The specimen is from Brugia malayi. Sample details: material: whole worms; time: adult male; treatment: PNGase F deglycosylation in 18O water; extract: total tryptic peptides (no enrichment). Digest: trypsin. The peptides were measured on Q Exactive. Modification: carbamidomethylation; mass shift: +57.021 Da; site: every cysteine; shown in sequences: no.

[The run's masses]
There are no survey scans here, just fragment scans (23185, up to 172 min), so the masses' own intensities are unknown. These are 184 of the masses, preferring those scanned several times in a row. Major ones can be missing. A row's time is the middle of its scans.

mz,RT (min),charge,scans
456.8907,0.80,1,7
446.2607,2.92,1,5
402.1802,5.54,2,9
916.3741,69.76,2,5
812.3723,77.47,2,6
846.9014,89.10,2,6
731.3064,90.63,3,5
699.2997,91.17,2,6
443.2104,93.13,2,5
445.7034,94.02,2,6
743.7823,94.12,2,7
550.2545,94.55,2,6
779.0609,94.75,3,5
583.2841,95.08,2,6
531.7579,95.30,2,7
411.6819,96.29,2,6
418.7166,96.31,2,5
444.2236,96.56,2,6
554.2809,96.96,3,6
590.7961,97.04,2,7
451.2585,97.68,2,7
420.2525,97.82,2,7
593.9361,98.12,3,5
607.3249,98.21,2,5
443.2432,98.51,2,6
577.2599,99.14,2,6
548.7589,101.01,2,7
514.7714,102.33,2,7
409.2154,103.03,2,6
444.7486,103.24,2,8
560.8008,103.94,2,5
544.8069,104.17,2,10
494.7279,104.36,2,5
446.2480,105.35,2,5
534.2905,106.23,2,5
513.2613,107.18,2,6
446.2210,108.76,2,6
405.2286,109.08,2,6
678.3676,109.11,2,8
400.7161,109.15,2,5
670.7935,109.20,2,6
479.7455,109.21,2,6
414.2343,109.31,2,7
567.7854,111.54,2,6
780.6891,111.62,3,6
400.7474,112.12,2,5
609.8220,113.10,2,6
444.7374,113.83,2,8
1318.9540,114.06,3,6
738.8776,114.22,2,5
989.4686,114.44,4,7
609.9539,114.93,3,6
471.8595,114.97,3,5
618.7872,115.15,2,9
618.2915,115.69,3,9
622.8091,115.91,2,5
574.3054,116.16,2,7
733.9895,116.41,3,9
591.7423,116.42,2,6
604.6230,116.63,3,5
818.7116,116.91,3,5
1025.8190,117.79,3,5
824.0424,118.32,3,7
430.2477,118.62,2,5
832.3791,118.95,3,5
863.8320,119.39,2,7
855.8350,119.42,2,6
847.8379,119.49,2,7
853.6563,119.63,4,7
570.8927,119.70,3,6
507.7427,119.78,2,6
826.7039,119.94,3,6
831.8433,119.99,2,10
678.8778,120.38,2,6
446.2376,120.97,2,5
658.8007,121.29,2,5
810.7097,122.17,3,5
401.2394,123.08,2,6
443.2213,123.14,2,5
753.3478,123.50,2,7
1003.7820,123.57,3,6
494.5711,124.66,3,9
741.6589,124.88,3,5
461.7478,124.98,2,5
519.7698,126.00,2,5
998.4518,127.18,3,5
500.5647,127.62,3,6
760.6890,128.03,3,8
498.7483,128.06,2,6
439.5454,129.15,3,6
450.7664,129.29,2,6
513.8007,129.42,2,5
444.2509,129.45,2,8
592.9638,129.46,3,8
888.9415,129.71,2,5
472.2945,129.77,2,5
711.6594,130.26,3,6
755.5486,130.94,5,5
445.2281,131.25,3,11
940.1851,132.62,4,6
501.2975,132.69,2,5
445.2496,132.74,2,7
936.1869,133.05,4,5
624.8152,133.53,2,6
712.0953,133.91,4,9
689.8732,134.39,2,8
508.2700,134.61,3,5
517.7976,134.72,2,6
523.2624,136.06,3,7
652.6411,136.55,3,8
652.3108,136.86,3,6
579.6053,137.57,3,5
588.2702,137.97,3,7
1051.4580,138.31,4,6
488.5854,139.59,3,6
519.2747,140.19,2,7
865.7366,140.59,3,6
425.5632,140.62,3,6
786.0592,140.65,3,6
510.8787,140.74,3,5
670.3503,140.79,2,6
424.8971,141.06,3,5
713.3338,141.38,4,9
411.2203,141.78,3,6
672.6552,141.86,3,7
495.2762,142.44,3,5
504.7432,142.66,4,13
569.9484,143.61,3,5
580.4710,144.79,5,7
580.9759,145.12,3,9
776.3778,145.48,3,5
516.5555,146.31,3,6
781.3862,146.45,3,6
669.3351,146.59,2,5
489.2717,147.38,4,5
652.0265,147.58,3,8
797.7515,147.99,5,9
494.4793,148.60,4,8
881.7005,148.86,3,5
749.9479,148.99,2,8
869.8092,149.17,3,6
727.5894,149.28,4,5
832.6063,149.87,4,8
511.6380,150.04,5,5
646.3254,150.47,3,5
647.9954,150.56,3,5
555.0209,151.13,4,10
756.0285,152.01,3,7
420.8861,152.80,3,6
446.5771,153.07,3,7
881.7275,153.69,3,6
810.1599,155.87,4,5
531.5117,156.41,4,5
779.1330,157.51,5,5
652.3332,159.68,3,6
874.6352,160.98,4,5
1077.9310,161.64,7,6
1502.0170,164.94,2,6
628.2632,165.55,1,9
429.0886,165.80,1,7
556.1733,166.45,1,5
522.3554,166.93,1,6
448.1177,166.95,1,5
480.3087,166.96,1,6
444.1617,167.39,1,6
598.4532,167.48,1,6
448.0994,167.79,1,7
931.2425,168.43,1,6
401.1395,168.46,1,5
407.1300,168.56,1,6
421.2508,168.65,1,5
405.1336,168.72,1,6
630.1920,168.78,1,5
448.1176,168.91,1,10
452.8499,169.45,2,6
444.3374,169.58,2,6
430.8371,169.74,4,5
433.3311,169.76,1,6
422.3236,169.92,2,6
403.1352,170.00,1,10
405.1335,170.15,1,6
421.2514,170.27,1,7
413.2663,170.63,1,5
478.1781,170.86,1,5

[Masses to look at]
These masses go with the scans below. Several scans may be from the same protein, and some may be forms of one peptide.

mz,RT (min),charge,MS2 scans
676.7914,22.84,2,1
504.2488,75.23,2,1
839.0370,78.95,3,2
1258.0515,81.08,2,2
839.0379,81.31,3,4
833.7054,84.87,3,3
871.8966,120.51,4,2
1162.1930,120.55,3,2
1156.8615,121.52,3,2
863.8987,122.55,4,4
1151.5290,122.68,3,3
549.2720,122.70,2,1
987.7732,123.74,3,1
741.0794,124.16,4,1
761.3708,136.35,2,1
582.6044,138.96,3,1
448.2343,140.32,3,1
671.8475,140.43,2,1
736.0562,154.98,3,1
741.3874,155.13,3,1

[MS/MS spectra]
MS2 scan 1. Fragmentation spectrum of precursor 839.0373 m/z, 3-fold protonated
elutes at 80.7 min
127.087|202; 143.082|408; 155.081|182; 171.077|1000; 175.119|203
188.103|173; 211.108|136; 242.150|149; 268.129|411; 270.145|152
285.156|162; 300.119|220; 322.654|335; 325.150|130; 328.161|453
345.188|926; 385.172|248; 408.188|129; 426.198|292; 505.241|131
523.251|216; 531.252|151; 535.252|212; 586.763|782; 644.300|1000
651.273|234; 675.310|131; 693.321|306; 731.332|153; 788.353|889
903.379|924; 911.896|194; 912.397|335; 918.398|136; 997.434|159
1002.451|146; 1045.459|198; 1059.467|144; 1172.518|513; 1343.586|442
Assignment: TGPP(ox)GPP(ox)GPP(ox)GPDGNP(ox)GVDGSP(ox)GEP(ox)GR 0.70; or another sequence or form 0.30
Source protein: Bm9729, isoform a (Bm9729, A0A0K0K0A3), if the peptide is right
Annotated peaks:
171.077  P(ox)G internal
644.300  y6+
345.188  y3+
903.379  y9+
788.353  y8+
586.763  y12++
1172.518  b13+
328.161  y3-NH3+
1343.586  b15+
268.129  GPP(ox) internal
143.082  P(ox)G-CO internal
912.397  y19++ M+1
322.654  y6++
693.321  b8+
426.198  b5+
385.172  P(ox)GVD internal
300.119  P(ox)GE internal
523.251  b6+
535.252  PP(ox)GPP(ox)G internal
175.119  y1+
127.087  GP-CO internal
1045.459  y22++
911.896  y19++
155.081  GP internal
731.332  y7+
270.145  P(ox)GV internal
531.252  y5+
1002.451  y10+
1059.467  y11+
211.108  PP(ox) internal
505.241  b6-H2O+
675.310  b8-H2O+
325.150  GPP(ox)G internal
408.188  b5-H2O+

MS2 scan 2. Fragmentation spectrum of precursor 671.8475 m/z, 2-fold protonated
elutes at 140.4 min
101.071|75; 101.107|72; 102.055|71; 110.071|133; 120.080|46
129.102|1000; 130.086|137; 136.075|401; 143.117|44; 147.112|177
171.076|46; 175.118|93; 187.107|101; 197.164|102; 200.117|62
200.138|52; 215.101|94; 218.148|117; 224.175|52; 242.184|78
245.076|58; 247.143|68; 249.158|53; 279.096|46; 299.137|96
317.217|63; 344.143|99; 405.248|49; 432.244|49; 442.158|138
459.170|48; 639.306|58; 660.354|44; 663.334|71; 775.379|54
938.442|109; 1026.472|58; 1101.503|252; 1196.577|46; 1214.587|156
Assignment: KLYYDVEDVAK 0.99
Source protein: Dihydrolipoamide acetyltransferase component of pyruvate dehydrogenase complex (bma-dbt-1, A0A158Q1K0)
Annotated peaks:
129.102  y1-H2O+
136.075  immonium Y
1101.503  y9+
147.112  y1+
1214.587  y10+
442.158  YYD internal
130.086  y1-NH3+
218.148  y2+
938.442  y8+
187.107  DV-CO internal
344.143  DVE internal
215.101  DV internal
242.184  b2+
101.107  a1+
102.055  immonium E
663.334  precursor-NH3++
317.217  y3+
245.076  ED internal
1026.472  b8+
775.379  y7+
224.175  b2-H2O+
200.138  y2-H2O+
405.248  b3+
432.244  y4+
459.170  DVED internal
1196.577  b10+
279.096  YD internal
660.354  y6+

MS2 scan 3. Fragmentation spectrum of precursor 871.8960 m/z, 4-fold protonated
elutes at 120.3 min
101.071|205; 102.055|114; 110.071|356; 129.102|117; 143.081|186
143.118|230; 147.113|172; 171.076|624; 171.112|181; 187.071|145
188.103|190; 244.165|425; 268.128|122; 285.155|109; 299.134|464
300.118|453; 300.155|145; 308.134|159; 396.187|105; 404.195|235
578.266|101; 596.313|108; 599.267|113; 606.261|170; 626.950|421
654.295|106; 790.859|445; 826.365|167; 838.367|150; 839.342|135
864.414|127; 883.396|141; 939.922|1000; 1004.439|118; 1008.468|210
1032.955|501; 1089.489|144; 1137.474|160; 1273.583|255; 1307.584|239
Assignment: GLP(ox)GPP(ox)GQQGSP(ox)GEIGEP(ox)GQP(ox)GHP(ox)GQSGEQGICPK 0.35; or another sequence or form 0.65
Source protein: Bm9729, isoform a (Bm9729, A0A0K0K0A3), if the peptide is right
Annotated peaks:
939.922  y18++
171.076  P(ox)G internal
1032.955  y20++
299.134  P(ox)GQ internal
300.118  P(ox)GE internal
790.859  y15++
244.165  y2+
626.950  y18+++
110.071  immonium H
1273.583  y12+
1307.584  b14+
404.195  y3+
143.118  a2+
1008.468  b11+
101.071  immonium Q
143.081  P(ox)G-CO internal
171.112  b2+
147.113  y1+
606.261  P(ox)GQP(ox)GH internal
826.365  y24+++
308.134  P(ox)GH internal
187.071  GE internal
300.155  GEI internal
1089.489  y21++
883.396  y17++
864.414  b9+
268.128  P(ox)GP internal
1004.439  y19++
129.102  y1-H2O+
102.055  immonium E
599.267  P(ox)GEIGE internal
396.187  PP(ox)GQ internal

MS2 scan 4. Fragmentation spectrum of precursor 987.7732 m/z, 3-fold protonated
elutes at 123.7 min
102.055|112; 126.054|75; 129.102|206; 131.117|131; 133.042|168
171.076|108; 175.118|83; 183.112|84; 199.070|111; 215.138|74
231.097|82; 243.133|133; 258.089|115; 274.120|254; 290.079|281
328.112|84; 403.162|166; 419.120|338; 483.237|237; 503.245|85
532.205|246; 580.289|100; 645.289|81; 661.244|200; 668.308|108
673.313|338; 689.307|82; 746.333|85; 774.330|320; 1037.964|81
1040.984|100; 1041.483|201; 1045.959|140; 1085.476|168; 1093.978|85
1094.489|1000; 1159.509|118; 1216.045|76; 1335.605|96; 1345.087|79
Assignment: ICEELEPP(ox)PCKPCPP(ox)GPP(ox)GQP(ox)GPSGDK 0.30; or another sequence or form 0.70
Source protein: Bm9729, isoform a (Bm9729, A0A0K0K0A3), if the peptide is right
Annotated peaks:
1094.489  y21++
419.120  CEE internal
673.313  y7+
774.330  b6+
290.079  CE internal
274.120  b2+
532.205  b4+
483.237  PCKP internal
129.102  y1-H2O+
1085.476  y21-H2O++
133.042  immonium C(cam)
403.162  b3+
1045.959  y20++
243.133  EL internal
258.089  PC internal
102.055  immonium E
668.308  y14++
171.076  P(ox)G internal
1335.605  y14+
503.245  y5+
746.333  a6+
645.289  b5+
215.138  EL-CO internal

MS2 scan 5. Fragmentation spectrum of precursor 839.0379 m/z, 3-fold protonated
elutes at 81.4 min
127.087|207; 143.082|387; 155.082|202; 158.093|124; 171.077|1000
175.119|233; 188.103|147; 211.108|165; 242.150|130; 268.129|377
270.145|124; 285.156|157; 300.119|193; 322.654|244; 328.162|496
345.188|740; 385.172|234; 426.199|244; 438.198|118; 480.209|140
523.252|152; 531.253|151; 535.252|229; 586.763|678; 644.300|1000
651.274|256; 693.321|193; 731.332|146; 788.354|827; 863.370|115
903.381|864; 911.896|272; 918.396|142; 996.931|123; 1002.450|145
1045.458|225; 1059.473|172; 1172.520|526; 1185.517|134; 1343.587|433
Assignment: TGPP(ox)GPP(ox)GPP(ox)GPDGNP(ox)GVDGSP(ox)GEP(ox)GR 0.70; or another sequence or form 0.30
Source protein: Bm9729, isoform a (Bm9729, A0A0K0K0A3), if the peptide is right
Annotated peaks:
171.077  P(ox)G internal
644.300  y6+
903.381  y9+
788.354  y8+
345.188  y3+
586.763  y12++
1172.520  b13+
328.162  y3-NH3+
1343.587  b15+
143.082  P(ox)G-CO internal
268.129  GPP(ox) internal
911.896  y19++
322.654  y6++
426.199  b5+
385.172  P(ox)GVD internal
175.119  y1+
535.252  PP(ox)GPP(ox)G internal
1045.458  y22++
127.087  GP-CO internal
155.082  GP internal
300.119  P(ox)GE internal
693.321  b8+
1059.473  y11+
211.108  PP(ox) internal
523.252  b6+
531.253  y5+
731.332  y7+
1002.450  y10+
480.209  PP(ox)GPD internal
158.093  y1-NH3+
270.145  P(ox)GV internal
996.931  y21++
438.198  P(ox)GPP(ox)G internal
863.370  y18++

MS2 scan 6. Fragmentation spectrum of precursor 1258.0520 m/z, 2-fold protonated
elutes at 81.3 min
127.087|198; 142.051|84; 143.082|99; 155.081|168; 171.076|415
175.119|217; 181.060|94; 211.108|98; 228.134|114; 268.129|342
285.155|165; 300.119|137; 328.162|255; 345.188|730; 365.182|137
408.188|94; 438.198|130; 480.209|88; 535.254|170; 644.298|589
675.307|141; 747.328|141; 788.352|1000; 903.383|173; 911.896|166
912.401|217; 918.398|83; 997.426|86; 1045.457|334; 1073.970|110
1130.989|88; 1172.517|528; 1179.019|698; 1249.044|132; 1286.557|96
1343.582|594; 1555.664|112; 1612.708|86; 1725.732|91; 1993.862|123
Assignment: TGPP(ox)GPP(ox)GPP(ox)GPDGNP(ox)GVDGSP(ox)GEP(ox)GR 0.35; or another sequence or form 0.65
Source protein: Bm9729, isoform a (Bm9729, A0A0K0K0A3), if the peptide is right
Annotated peaks:
788.352  y8+
345.188  y3+
1179.019  y25++
1343.582  b15+
644.298  y6+
1172.517  b13+
171.076  P(ox)G internal
268.129  GPP(ox) internal
1045.457  y22++
328.162  y3-NH3+
912.401  y19++ M+1
175.119  y1+
127.087  GP-CO internal
903.383  y9+
535.254  PP(ox)GPP(ox)G internal
155.081  GP internal
911.896  y19++
675.307  b8-H2O+
365.182  PP(ox)GP internal
300.119  P(ox)GE internal
1249.044  precursor-H2O++
438.198  P(ox)GPP(ox)G internal
228.134  a3+
1555.664  y16+
1073.970  y23++
143.082  P(ox)G-CO internal
211.108  PP(ox) internal
1286.557  y13+
408.188  b5-H2O+
1725.732  y18+
480.209  PP(ox)GPD internal
1612.708  b18+

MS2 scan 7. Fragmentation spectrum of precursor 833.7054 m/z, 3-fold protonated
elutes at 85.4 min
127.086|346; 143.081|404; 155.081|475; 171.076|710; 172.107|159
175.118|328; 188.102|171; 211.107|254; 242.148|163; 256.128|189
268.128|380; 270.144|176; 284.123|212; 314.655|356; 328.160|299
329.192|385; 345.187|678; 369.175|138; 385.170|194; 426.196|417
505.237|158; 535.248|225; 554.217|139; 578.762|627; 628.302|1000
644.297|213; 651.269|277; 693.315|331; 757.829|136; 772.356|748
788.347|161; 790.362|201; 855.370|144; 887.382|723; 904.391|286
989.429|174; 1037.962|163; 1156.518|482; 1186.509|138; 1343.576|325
Assignment: TGPP(ox)GPP(ox)GPP(ox)GPDGNP(ox)GVDGSPGEP(ox)GR 0.30; or another sequence or form 0.70
Source protein: Bm9729, isoform a (Bm9729, A0A0K0K0A3), if the peptide is right
Annotated peaks:
628.302  y6+
772.356  y8+
887.382  y9+
171.076  P(ox)G internal
345.187  y3+
578.762  y12++
1156.518  y12+
155.081  GP internal
426.196  b5+
143.081  P(ox)G-CO internal
268.128  GPP(ox) internal
314.655  y6++
127.086  GP-CO internal
693.315  b8+
175.118  y1+
1343.576  b15+
328.160  y3-NH3+
211.107  PP(ox) internal
535.248  PP(ox)GPP(ox)G internal
284.123  PGE internal
790.362  b9+
385.170  P(ox)GVD internal
256.128  b3+
270.144  P(ox)GV internal
505.237  b6-H2O+
855.370  y18++
554.217  P(ox)GPDGN internal
369.175  b4+

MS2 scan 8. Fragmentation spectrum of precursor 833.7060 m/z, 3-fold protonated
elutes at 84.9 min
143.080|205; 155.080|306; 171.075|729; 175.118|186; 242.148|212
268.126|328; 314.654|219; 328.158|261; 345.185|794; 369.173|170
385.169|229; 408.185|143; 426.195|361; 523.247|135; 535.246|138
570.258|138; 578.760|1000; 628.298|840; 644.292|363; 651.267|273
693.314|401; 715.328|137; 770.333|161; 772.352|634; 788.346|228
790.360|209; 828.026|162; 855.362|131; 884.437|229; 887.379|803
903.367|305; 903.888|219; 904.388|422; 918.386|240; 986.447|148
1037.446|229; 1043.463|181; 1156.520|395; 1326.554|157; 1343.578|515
Assignment: TGPP(ox)GPP(ox)GPP(ox)GPDGNP(ox)GVDGSPGEP(ox)GR 0.70; or another sequence or form 0.30
Source protein: Bm9729, isoform a (Bm9729, A0A0K0K0A3), if the peptide is right
Annotated peaks:
578.760  y12++
628.298  y6+
887.379  y9+
345.185  y3+
171.075  P(ox)G internal
772.352  y8+
1343.578  b15+
904.388  y19++ M+1
693.314  b8+
1156.520  y12+
426.195  b5+
268.126  GPP(ox) internal
155.080  GP internal
328.158  y3-NH3+
1037.446  y22++
385.169  P(ox)GVD internal
314.654  y6++
903.888  y19++
790.360  b9+
143.080  P(ox)G-CO internal
175.118  y1+
1043.463  y11+
369.173  b4+
828.026  precursor-NH3+++
770.333  y16++
1326.554  b15-NH3+
986.447  y10+
408.185  b5-H2O+
535.246  PP(ox)GPP(ox)G internal
715.328  y7+
523.247  b6+
855.362  y18++

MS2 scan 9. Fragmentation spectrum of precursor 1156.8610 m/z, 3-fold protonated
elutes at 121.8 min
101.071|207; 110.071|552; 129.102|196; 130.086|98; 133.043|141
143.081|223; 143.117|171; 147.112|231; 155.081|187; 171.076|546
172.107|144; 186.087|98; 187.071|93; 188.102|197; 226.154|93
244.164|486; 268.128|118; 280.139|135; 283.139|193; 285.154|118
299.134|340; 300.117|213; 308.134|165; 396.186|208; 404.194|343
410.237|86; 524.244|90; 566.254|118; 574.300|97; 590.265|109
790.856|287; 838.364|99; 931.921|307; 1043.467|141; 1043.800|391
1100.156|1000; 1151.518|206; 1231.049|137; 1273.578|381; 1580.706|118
Assignment: GLP(ox)GPP(ox)GQQGSP(ox)GEIGEPGQP(ox)GHP(ox)GQSGEQGICPK 0.30; or another sequence or form 0.70
Source protein: Bm9729, isoform a (Bm9729, A0A0K0K0A3), if the peptide is right
Annotated peaks:
1100.156  y33+++
110.071  immonium H
244.164  y2+
1273.578  y12+
404.194  y3+
299.134  P(ox)GQ internal
931.921  y18++
790.856  y15++
147.112  y1+
300.117  P(ox)GE internal
396.186  PP(ox)GQ internal
101.071  immonium Q
129.102  y1-H2O+
283.139  PGQ internal
143.117  a2+
308.134  P(ox)GH internal
133.043  immonium C(cam)
1231.049  y24++
566.254  P(ox)GPP(ox)GQ internal
268.128  P(ox)GP internal
1580.706  y15+
590.265  PGQP(ox)GH internal
130.086  y1-NH3+
574.300  y5+
226.154  y2-H2O+
524.244  PP(ox)GQQ internal

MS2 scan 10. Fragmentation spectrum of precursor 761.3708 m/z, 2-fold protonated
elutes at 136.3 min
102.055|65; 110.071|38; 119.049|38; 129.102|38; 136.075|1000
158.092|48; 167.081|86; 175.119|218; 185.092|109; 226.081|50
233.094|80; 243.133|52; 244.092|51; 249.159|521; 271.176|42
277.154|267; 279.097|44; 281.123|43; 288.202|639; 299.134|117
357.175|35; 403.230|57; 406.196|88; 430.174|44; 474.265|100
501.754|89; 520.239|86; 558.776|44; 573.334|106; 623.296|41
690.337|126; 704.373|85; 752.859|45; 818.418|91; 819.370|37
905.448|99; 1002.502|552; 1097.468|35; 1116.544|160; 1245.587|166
Assignment: YLENPSNMVADLR 0.99
Source protein: Dihydrolipoamide acetyltransferase component of pyruvate dehydrogenase complex (bma-dbt-1, A0A158Q1K0)
Annotated peaks:
136.075  immonium Y
288.202  y2+
1002.502  y9+
249.159  a2+
277.154  b2+
175.119  y1+
1245.587  y11+
1116.544  y10+
299.134  NPS internal
185.092  PS internal
573.334  y5+
474.265  y4+
905.448  y8+
818.418  y7+
501.754  y9++
406.196  b3+
167.081  PS-H2O internal
520.239  b4+
704.373  y6+
102.055  immonium E
403.230  y3+
243.133  LE internal
244.092  EN internal
226.081  EN-H2O internal
158.092  y1-NH3+
752.859  precursor-NH3++
430.174  PSNM internal
558.776  y10++
281.123  NPS-H2O internal
271.176  y2-NH3+
623.296  y11++
357.175  LEN internal

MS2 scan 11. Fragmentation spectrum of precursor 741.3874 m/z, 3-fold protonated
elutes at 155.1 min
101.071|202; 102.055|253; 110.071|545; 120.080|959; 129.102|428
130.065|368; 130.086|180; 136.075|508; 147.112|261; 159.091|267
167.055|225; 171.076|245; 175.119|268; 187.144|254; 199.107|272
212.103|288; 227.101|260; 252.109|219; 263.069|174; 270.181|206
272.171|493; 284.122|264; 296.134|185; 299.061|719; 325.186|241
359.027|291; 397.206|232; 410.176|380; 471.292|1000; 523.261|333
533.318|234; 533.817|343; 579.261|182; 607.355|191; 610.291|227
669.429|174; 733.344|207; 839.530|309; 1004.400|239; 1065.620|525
Assignment: ASHNISIAM(ox)DTPEGLVVPNIK 0.90
Source protein: Dihydrolipoamide acetyltransferase component of pyruvate dehydrogenase complex (bma-dbt-1, A0A158Q1K0)
Annotated peaks:
471.292  y4+
110.071  immonium H
1065.620  y10+
129.102  y1-H2O+
410.176  b4+
523.261  b5+
839.530  y8+
284.122  PEG internal
147.112  y1+
102.055  immonium E
325.186  PNI internal
533.318  y10++
397.206  PEGL internal
610.291  b6+
270.181  GLV internal
296.134  b3+
579.261  b11++
130.086  y1-NH3+
669.429  y6+

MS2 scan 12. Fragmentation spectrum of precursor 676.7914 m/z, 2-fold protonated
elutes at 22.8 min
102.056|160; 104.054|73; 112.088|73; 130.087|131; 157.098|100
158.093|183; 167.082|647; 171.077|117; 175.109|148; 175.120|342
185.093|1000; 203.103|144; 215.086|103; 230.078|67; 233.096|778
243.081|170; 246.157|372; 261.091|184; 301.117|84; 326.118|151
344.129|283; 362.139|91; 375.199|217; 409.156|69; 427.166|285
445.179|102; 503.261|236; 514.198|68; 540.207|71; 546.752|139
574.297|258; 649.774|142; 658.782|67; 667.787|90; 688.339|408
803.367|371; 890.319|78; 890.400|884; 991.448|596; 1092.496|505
Assignment: EMTTSDNAQEAR 0.99
Source protein: Dihydrolipoamide acetyltransferase component of pyruvate dehydrogenase complex (bma-dbt-1, A0A158Q1K0)
Annotated peaks:
185.093  TT-H2O internal
890.400  y8+
233.096  a2+
991.448  y9+
1092.496  y10+
688.339  y6+
246.157  y2+
803.367  y7+
175.120  y1+
344.129  b3-H2O+
574.297  y5+
503.261  y4+
375.199  y3+
261.091  b2+
158.093  y1-NH3+
243.081  b2-H2O+
102.056  a1+
175.109  TT-CO internal
203.103  TT internal
546.752  y10++
445.179  b4-H2O+
362.139  b3+
667.787  precursor-H2O++
301.117  DNA internal
112.088  immonium R-NH3
104.054  immonium M
230.078  DN internal

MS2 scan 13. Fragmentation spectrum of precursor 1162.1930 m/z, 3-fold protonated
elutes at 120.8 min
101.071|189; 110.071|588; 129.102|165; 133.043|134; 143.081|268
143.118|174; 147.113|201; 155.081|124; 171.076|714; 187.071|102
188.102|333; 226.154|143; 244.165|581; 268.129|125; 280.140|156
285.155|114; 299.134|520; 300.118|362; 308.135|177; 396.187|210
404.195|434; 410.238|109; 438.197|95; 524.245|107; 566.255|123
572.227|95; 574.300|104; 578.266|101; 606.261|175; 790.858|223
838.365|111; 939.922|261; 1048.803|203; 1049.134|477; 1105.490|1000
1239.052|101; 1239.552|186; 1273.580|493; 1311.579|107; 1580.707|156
Assignment: GLP(ox)GPP(ox)GQQGSP(ox)GEIGEP(ox)GQP(ox)GHP(ox)GQSGEQGICPK 0.35; or another sequence or form 0.65
Source protein: Bm9729, isoform a (Bm9729, A0A0K0K0A3), if the peptide is right
Annotated peaks:
1105.490  y33+++
110.071  immonium H
244.165  y2+
299.134  P(ox)GQ internal
1273.580  y12+
404.195  y3+
300.118  P(ox)GE internal
939.922  y18++
790.858  y15++
396.187  PP(ox)GQ internal
147.113  y1+
101.071  immonium Q
1239.552  y24++ M+1
308.135  P(ox)GH internal
606.261  P(ox)GQP(ox)GH internal
143.118  a2+
129.102  y1-H2O+
1580.707  y15+
226.154  y2-H2O+
133.043  immonium C(cam)
268.129  P(ox)GP internal
566.255  P(ox)GPP(ox)GQ internal
524.245  PP(ox)GQQ internal
574.300  y5+
1239.052  y24++
572.227  P(ox)GQSGE internal
438.197  P(ox)GPP(ox)G internal

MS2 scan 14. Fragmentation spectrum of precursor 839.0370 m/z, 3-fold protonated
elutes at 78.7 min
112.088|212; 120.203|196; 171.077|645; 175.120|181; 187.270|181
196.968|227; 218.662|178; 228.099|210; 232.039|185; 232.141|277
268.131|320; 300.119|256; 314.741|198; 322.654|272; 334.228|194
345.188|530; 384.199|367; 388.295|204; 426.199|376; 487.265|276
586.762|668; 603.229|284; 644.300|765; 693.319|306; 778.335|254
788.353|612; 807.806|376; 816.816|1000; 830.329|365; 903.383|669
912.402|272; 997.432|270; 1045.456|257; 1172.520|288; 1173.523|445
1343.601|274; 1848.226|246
Assignment: TGPP(ox)GP(ox)PGP(ox)PGPDGNP(ox)GVDGSP(ox)GEP(ox)GR 0.10; or TGP(ox)PGPP(ox)GP(ox)PGPDGNP(ox)GVDGSP(ox)GEP(ox)GR 0.10; or TGP(ox)PGP(ox)PGPP(ox)GPDGNP(ox)GVDGSP(ox)GEP(ox)GR 0.10; or another sequence or form 0.70
Too few site-determining ions to place the modification firmly.
Source protein: Bm9729, isoform a (Bm9729, A0A0K0K0A3), if the peptide is right
Annotated peaks (top candidate):
644.300  y6+
903.383  y9+
586.762  y12++
171.077  P(ox)G internal
788.353  y8+
345.188  y3+
426.199  b5+
268.131  GPP(ox) internal
693.319  b8+
1172.520  b13+
232.141  y2+
322.654  y6++
1045.456  y22++
300.119  P(ox)GE internal
778.335  y16++
112.088  immonium R-NH3
228.099  NP(ox) internal
175.120  y1+

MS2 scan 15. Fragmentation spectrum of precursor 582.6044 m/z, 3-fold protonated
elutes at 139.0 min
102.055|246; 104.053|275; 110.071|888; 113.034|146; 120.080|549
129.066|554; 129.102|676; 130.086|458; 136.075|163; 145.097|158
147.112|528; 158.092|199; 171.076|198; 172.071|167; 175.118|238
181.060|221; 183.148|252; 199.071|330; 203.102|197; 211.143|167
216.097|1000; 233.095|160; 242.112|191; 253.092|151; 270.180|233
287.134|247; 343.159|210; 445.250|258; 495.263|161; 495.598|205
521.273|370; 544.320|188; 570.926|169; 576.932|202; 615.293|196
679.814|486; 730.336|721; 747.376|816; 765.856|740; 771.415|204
Assignment: TNATEDDLDHLGMSVK 0.90
Source protein: Coatomer subunit beta (Bma-copb-1, A0A1P6BLV5)
Annotated peaks:
216.097  b2+
110.071  immonium H
765.856  y14++
730.336  y13++
129.102  y1-H2O+
147.112  y1+
679.814  y12++
130.086  y1-NH3+
521.273  y5+
199.071  b2-NH3+
104.053  immonium M
287.134  b3+
102.055  immonium E
771.415  y7+
576.932  precursor-NH3+++
615.293  y11++
253.092  DH internal

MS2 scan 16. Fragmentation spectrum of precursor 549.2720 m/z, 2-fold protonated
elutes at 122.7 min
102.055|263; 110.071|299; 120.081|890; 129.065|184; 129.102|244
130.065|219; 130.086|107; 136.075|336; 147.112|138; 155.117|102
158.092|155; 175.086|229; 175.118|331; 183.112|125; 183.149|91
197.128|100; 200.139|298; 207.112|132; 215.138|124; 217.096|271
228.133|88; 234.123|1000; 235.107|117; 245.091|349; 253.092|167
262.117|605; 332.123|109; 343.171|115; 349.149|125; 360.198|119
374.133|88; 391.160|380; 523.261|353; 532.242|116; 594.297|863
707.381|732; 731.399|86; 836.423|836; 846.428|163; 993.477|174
Assignment: NFEIAYNAR 0.99
Source protein: Dihydrolipoamide acetyltransferase component of pyruvate dehydrogenase complex (bma-dbt-1, A0A158Q1K0)
Annotated peaks:
234.123  a2+
120.081  immonium F
594.297  y5+
836.423  y7+
707.381  y6+
262.117  b2+
391.160  b3+
523.261  y4+
245.091  b2-NH3+
136.075  immonium Y
175.118  y1+
102.055  immonium E
158.092  y1-NH3+
207.112  AY-CO internal
349.149  AYN internal
360.198  y3+
235.107  AY internal
343.171  y3-NH3+
374.133  b3-NH3+

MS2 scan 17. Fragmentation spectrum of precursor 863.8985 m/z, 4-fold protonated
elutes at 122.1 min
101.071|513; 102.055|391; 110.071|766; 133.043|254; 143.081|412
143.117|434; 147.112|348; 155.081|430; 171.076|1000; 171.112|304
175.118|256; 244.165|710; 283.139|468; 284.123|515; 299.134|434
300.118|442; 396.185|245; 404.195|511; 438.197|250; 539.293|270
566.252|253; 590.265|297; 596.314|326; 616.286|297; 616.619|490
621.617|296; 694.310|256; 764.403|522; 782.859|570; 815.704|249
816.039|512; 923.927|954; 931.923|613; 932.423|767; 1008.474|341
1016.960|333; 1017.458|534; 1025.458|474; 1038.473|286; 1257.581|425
Assignment: GLP(ox)GPP(ox)GQQGSP(ox)GEIGEPGQP(ox)GHPGQSGEQGICPK 0.30; or another sequence or form 0.70
Source protein: Bm9729, isoform a (Bm9729, A0A0K0K0A3), if the peptide is right
Annotated peaks:
923.927  y18++
110.071  immonium H
244.165  y2+
782.859  y15++
1017.458  y20++ M+1
284.123  GEP internal
101.071  immonium Q
816.039  y24+++ M+1
404.195  y3+
616.619  y18+++ M+1
283.139  PGQ internal
300.118  P(ox)GE internal
299.134  P(ox)GQ internal
143.117  a2+
1257.581  y12+
102.055  immonium E
147.112  y1+
1008.474  b11+
1016.960  y20++
171.112  b2+
616.286  y18+++
590.265  PGQP(ox)GH internal
133.043  immonium C(cam)
566.252  P(ox)GPP(ox)GQ internal
438.197  P(ox)GPP(ox)G internal
815.704  y24+++
396.185  PP(ox)GQ internal

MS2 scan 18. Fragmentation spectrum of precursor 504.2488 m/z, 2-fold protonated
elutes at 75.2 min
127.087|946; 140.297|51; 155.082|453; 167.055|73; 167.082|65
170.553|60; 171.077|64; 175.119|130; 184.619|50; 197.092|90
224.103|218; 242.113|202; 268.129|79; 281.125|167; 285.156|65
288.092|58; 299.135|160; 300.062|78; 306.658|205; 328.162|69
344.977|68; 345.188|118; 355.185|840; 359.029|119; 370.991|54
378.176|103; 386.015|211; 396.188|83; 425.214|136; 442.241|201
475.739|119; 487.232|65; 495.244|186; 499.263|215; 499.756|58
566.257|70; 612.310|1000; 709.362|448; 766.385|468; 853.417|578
Assignment: GPSGPP(ox)GPP(ox)GR 0.75; or another sequence or form 0.25
Source protein: Bm9729, isoform a (Bm9729, A0A0K0K0A3), if the peptide is right
Annotated peaks:
612.310  y6+
127.087  a2+
355.185  y7++
853.417  y9+
766.385  y8+
155.082  b2+
709.362  y7+
224.103  b3-H2O+
499.263  y5+
306.658  y6++
242.113  b3+
442.241  y4+
495.244  precursor-H2O++
281.125  b4-H2O+
299.135  b4+
425.214  y4-NH3+
175.119  y1+
475.739  y10++
345.188  y3+
378.176  b5-H2O+
396.188  b5+
268.129  GPP(ox) internal
566.257  b7+
328.162  y3-NH3+
171.077  P(ox)G internal

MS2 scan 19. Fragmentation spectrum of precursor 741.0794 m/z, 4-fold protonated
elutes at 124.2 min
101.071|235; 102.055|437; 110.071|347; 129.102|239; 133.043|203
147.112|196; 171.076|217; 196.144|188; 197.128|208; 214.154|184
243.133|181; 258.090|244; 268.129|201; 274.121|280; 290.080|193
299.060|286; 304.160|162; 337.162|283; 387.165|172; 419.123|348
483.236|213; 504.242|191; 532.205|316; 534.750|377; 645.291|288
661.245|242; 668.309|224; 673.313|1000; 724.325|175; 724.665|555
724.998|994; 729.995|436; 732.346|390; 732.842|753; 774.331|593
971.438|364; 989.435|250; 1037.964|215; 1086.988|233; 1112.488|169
Assignment: ICEELEP(ox)PPCKPCPP(ox)GPP(ox)GQP(ox)GPSGDK 0.30; or another sequence or form 0.70
Source protein: Bm9729, isoform a (Bm9729, A0A0K0K0A3), if the peptide is right
Annotated peaks:
673.313  y7+
774.331  b6+
102.055  immonium E
729.995  y21+++
534.750  y11++
971.438  y10+
419.123  CEE internal
532.205  b4+
645.291  b5+
337.162  y7++
274.121  b2+
989.435  y19++
129.102  y1-H2O+
101.071  immonium Q
668.309  y14++
1037.964  y20++
483.236  PPCK internal
133.043  immonium C(cam)
268.129  PP(ox)G internal
147.112  y1+

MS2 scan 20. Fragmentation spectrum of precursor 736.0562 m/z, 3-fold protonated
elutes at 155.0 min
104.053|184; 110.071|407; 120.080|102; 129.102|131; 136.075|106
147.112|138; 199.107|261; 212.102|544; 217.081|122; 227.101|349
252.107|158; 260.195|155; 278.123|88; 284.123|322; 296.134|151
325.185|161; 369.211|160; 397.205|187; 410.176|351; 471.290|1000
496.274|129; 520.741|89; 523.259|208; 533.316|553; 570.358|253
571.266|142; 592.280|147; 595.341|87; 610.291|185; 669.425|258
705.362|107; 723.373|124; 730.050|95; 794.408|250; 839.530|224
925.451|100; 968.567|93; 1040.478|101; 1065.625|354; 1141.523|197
Compared with scan 11, the neutral mass is about 15.99 Da lighter. Shared peaks include that scan's b5+, b6+, y1+, y4+, y6+, y8+, y10+ and y10++. Moved by the same mass, divided by the ion's charge: scan 11's b11++ to 571.266.
Assignment: ASHNISIAMDTPEGLVVPNIK 0.99
Source protein: Dihydrolipoamide acetyltransferase component of pyruvate dehydrogenase complex (bma-dbt-1, A0A158Q1K0)
Annotated peaks:
471.290  y4+
533.316  y10++
212.102  PN internal
110.071  immonium H
1065.625  y10+
410.176  b4+
227.101  PE internal
284.123  PEG internal
199.107  TP internal
669.425  y6+
570.358  y5+
794.408  b8+
839.530  y8+
523.259  b5+
1141.523  b11+
397.205  PEGL internal
610.291  b6+
104.053  immonium M
325.185  PNI internal
252.107  HN internal
260.195  y2+
296.134  b3+
592.280  b6-H2O+
571.266  b11++
147.112  y1+
129.102  y1-H2O+
496.274  PEGLV internal
723.373  b7+
217.081  DT internal
705.362  b7-H2O+
1040.478  b10+
925.451  b9+
730.050  precursor-H2O+++
968.567  y9+
520.741  b10++
278.123  b3-H2O+
595.341  PEGLVV internal

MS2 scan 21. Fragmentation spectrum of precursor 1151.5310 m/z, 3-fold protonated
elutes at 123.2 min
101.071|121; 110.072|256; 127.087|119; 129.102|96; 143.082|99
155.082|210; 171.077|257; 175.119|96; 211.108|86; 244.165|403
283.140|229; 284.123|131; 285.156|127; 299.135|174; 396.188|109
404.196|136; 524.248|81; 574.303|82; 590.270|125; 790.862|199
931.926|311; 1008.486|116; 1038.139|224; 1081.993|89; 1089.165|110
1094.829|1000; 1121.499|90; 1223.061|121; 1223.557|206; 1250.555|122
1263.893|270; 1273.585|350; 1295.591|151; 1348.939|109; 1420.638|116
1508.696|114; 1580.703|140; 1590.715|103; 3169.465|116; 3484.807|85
Assignment: GLP(ox)GPP(ox)GQQGSPGEIGEPGQP(ox)GHP(ox)GQSGEQGICPK 0.35; or another sequence or form 0.65
Source protein: Bm9729, isoform a (Bm9729, A0A0K0K0A3), if the peptide is right
Annotated peaks:
1094.829  y33+++
244.165  y2+
1273.585  y12+
931.926  y18++
110.072  immonium H
283.140  PGQ internal
1223.557  y24++ M+1
790.862  y15++
299.135  P(ox)GQ internal
1580.703  y15+
404.196  y3+
284.123  PGE internal
590.270  PGQP(ox)GH internal
1223.061  y24++
101.071  immonium Q
3169.465  y32+
1008.486  b11+
396.188  PP(ox)GQ internal
129.102  y1-H2O+
1081.993  b23-NH3++
574.303  y5+
524.248  PP(ox)GQQ internal

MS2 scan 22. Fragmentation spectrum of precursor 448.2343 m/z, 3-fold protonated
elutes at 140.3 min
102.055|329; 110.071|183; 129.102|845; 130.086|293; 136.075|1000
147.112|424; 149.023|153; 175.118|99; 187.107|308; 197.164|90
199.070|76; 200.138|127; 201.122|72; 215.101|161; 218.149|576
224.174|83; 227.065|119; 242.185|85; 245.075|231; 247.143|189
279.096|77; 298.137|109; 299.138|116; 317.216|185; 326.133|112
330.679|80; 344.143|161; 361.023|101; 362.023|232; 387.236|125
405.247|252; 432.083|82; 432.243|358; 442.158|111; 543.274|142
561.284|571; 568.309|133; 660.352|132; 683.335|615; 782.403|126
Same neutral mass as scan 2, at another charge and at about the same time. Recurring here: that scan's b2+, b3+, y1+, y2+, y3+, y4+ and y6+.
Assignment: KLYYDVEDVAK 0.99
Source protein: Dihydrolipoamide acetyltransferase component of pyruvate dehydrogenase complex (bma-dbt-1, A0A158Q1K0)
Annotated peaks:
136.075  immonium Y
129.102  y1-H2O+
683.335  b5+
218.149  y2+
561.284  y5+
147.112  y1+
432.243  y4+
102.055  immonium E
187.107  DV-CO internal
130.086  y1-NH3+
405.247  b3+
245.075  ED internal
317.216  y3+
215.101  DV internal
344.143  DVE internal
543.274  y5-H2O+
568.309  b4+
660.352  y6+
200.138  y2-H2O+
782.403  b6+
387.236  b3-H2O+
227.065  ED-H2O internal
326.133  DVE-H2O internal
442.158  YYD internal
242.185  b2+
224.174  b2-H2O+
330.679  y6++
279.096  YD internal
201.122  y2-NH3+

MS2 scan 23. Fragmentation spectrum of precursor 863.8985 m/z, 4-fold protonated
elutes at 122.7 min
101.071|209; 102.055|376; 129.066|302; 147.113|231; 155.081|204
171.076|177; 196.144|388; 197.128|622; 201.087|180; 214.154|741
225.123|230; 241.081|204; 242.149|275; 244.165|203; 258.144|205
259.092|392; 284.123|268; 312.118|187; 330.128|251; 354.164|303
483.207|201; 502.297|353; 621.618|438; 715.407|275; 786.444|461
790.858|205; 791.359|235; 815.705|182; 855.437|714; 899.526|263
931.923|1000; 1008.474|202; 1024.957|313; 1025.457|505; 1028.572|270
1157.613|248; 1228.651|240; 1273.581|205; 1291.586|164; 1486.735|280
Assignment: no reliable match

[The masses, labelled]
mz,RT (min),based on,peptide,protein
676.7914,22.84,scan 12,EMTTSDNAQEAR,bma-dbt-1
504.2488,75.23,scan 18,GPSGPP(ox)GPP(ox)GR (uncertain),"Bm9729, isoform a (A0A0K0K0A3), if the peptide is right"
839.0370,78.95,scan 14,TGPP(ox)GP(ox)PGP(ox)PGPDGNP(ox)GVDGSP(ox)GEP(ox)GR (only a guess),"Bm9729, isoform a (A0A0K0K0A3), if the peptide is right"
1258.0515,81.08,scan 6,TGPP(ox)GPP(ox)GPP(ox)GPDGNP(ox)GVDGSP(ox)GEP(ox)GR (only a guess),"Bm9729, isoform a (A0A0K0K0A3), if the peptide is right"
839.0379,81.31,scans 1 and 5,TGPP(ox)GPP(ox)GPP(ox)GPDGNP(ox)GVDGSP(ox)GEP(ox)GR (uncertain),"Bm9729, isoform a (A0A0K0K0A3), if the peptide is right"
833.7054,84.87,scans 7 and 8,TGPP(ox)GPP(ox)GPP(ox)GPDGNP(ox)GVDGSPGEP(ox)GR (uncertain),"Bm9729, isoform a (A0A0K0K0A3), if the peptide is right"
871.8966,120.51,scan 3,GLP(ox)GPP(ox)GQQGSP(ox)GEIGEP(ox)GQP(ox)GHP(ox)GQSGEQGICPK (only a guess),"Bm9729, isoform a (A0A0K0K0A3), if the peptide is right"
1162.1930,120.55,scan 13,GLP(ox)GPP(ox)GQQGSP(ox)GEIGEP(ox)GQP(ox)GHP(ox)GQSGEQGICPK (only a guess),"Bm9729, isoform a (A0A0K0K0A3), if the peptide is right"
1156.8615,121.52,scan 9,GLP(ox)GPP(ox)GQQGSP(ox)GEIGEPGQP(ox)GHP(ox)GQSGEQGICPK (only a guess),"Bm9729, isoform a (A0A0K0K0A3), if the peptide is right"
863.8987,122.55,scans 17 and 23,GLP(ox)GPP(ox)GQQGSP(ox)GEIGEPGQP(ox)GHPGQSGEQGICPK (only a guess),"Bm9729, isoform a (A0A0K0K0A3), if the peptide is right"
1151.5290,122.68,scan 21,GLP(ox)GPP(ox)GQQGSPGEIGEPGQP(ox)GHP(ox)GQSGEQGICPK (only a guess),"Bm9729, isoform a (A0A0K0K0A3), if the peptide is right"
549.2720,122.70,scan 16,NFEIAYNAR,bma-dbt-1
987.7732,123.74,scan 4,ICEELEPP(ox)PCKPCPP(ox)GPP(ox)GQP(ox)GPSGDK (only a guess),"Bm9729, isoform a (A0A0K0K0A3), if the peptide is right"
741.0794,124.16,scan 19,ICEELEP(ox)PPCKPCPP(ox)GPP(ox)GQP(ox)GPSGDK (only a guess),"Bm9729, isoform a (A0A0K0K0A3), if the peptide is right"
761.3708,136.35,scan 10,YLENPSNMVADLR,bma-dbt-1
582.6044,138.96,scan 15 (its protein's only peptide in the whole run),TNATEDDLDHLGMSVK,Bma-copb-1 (rests on one peptide)
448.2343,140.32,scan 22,KLYYDVEDVAK,bma-dbt-1
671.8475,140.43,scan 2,KLYYDVEDVAK,bma-dbt-1
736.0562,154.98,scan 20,ASHNISIAMDTPEGLVVPNIK,bma-dbt-1
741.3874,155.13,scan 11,ASHNISIAM(ox)DTPEGLVVPNIK,bma-dbt-1

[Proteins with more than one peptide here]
- Scans 2, 10, 11, 12, 16, 20 and 22: 5 peptides of Dihydrolipoamide acetyltransferase component of pyruvate dehydrogenase complex (bma-dbt-1, A0A158Q1K0). These scans cover residues 84-94, 118-129, 251-259, 295-315 and 425-437 of its 437 residues.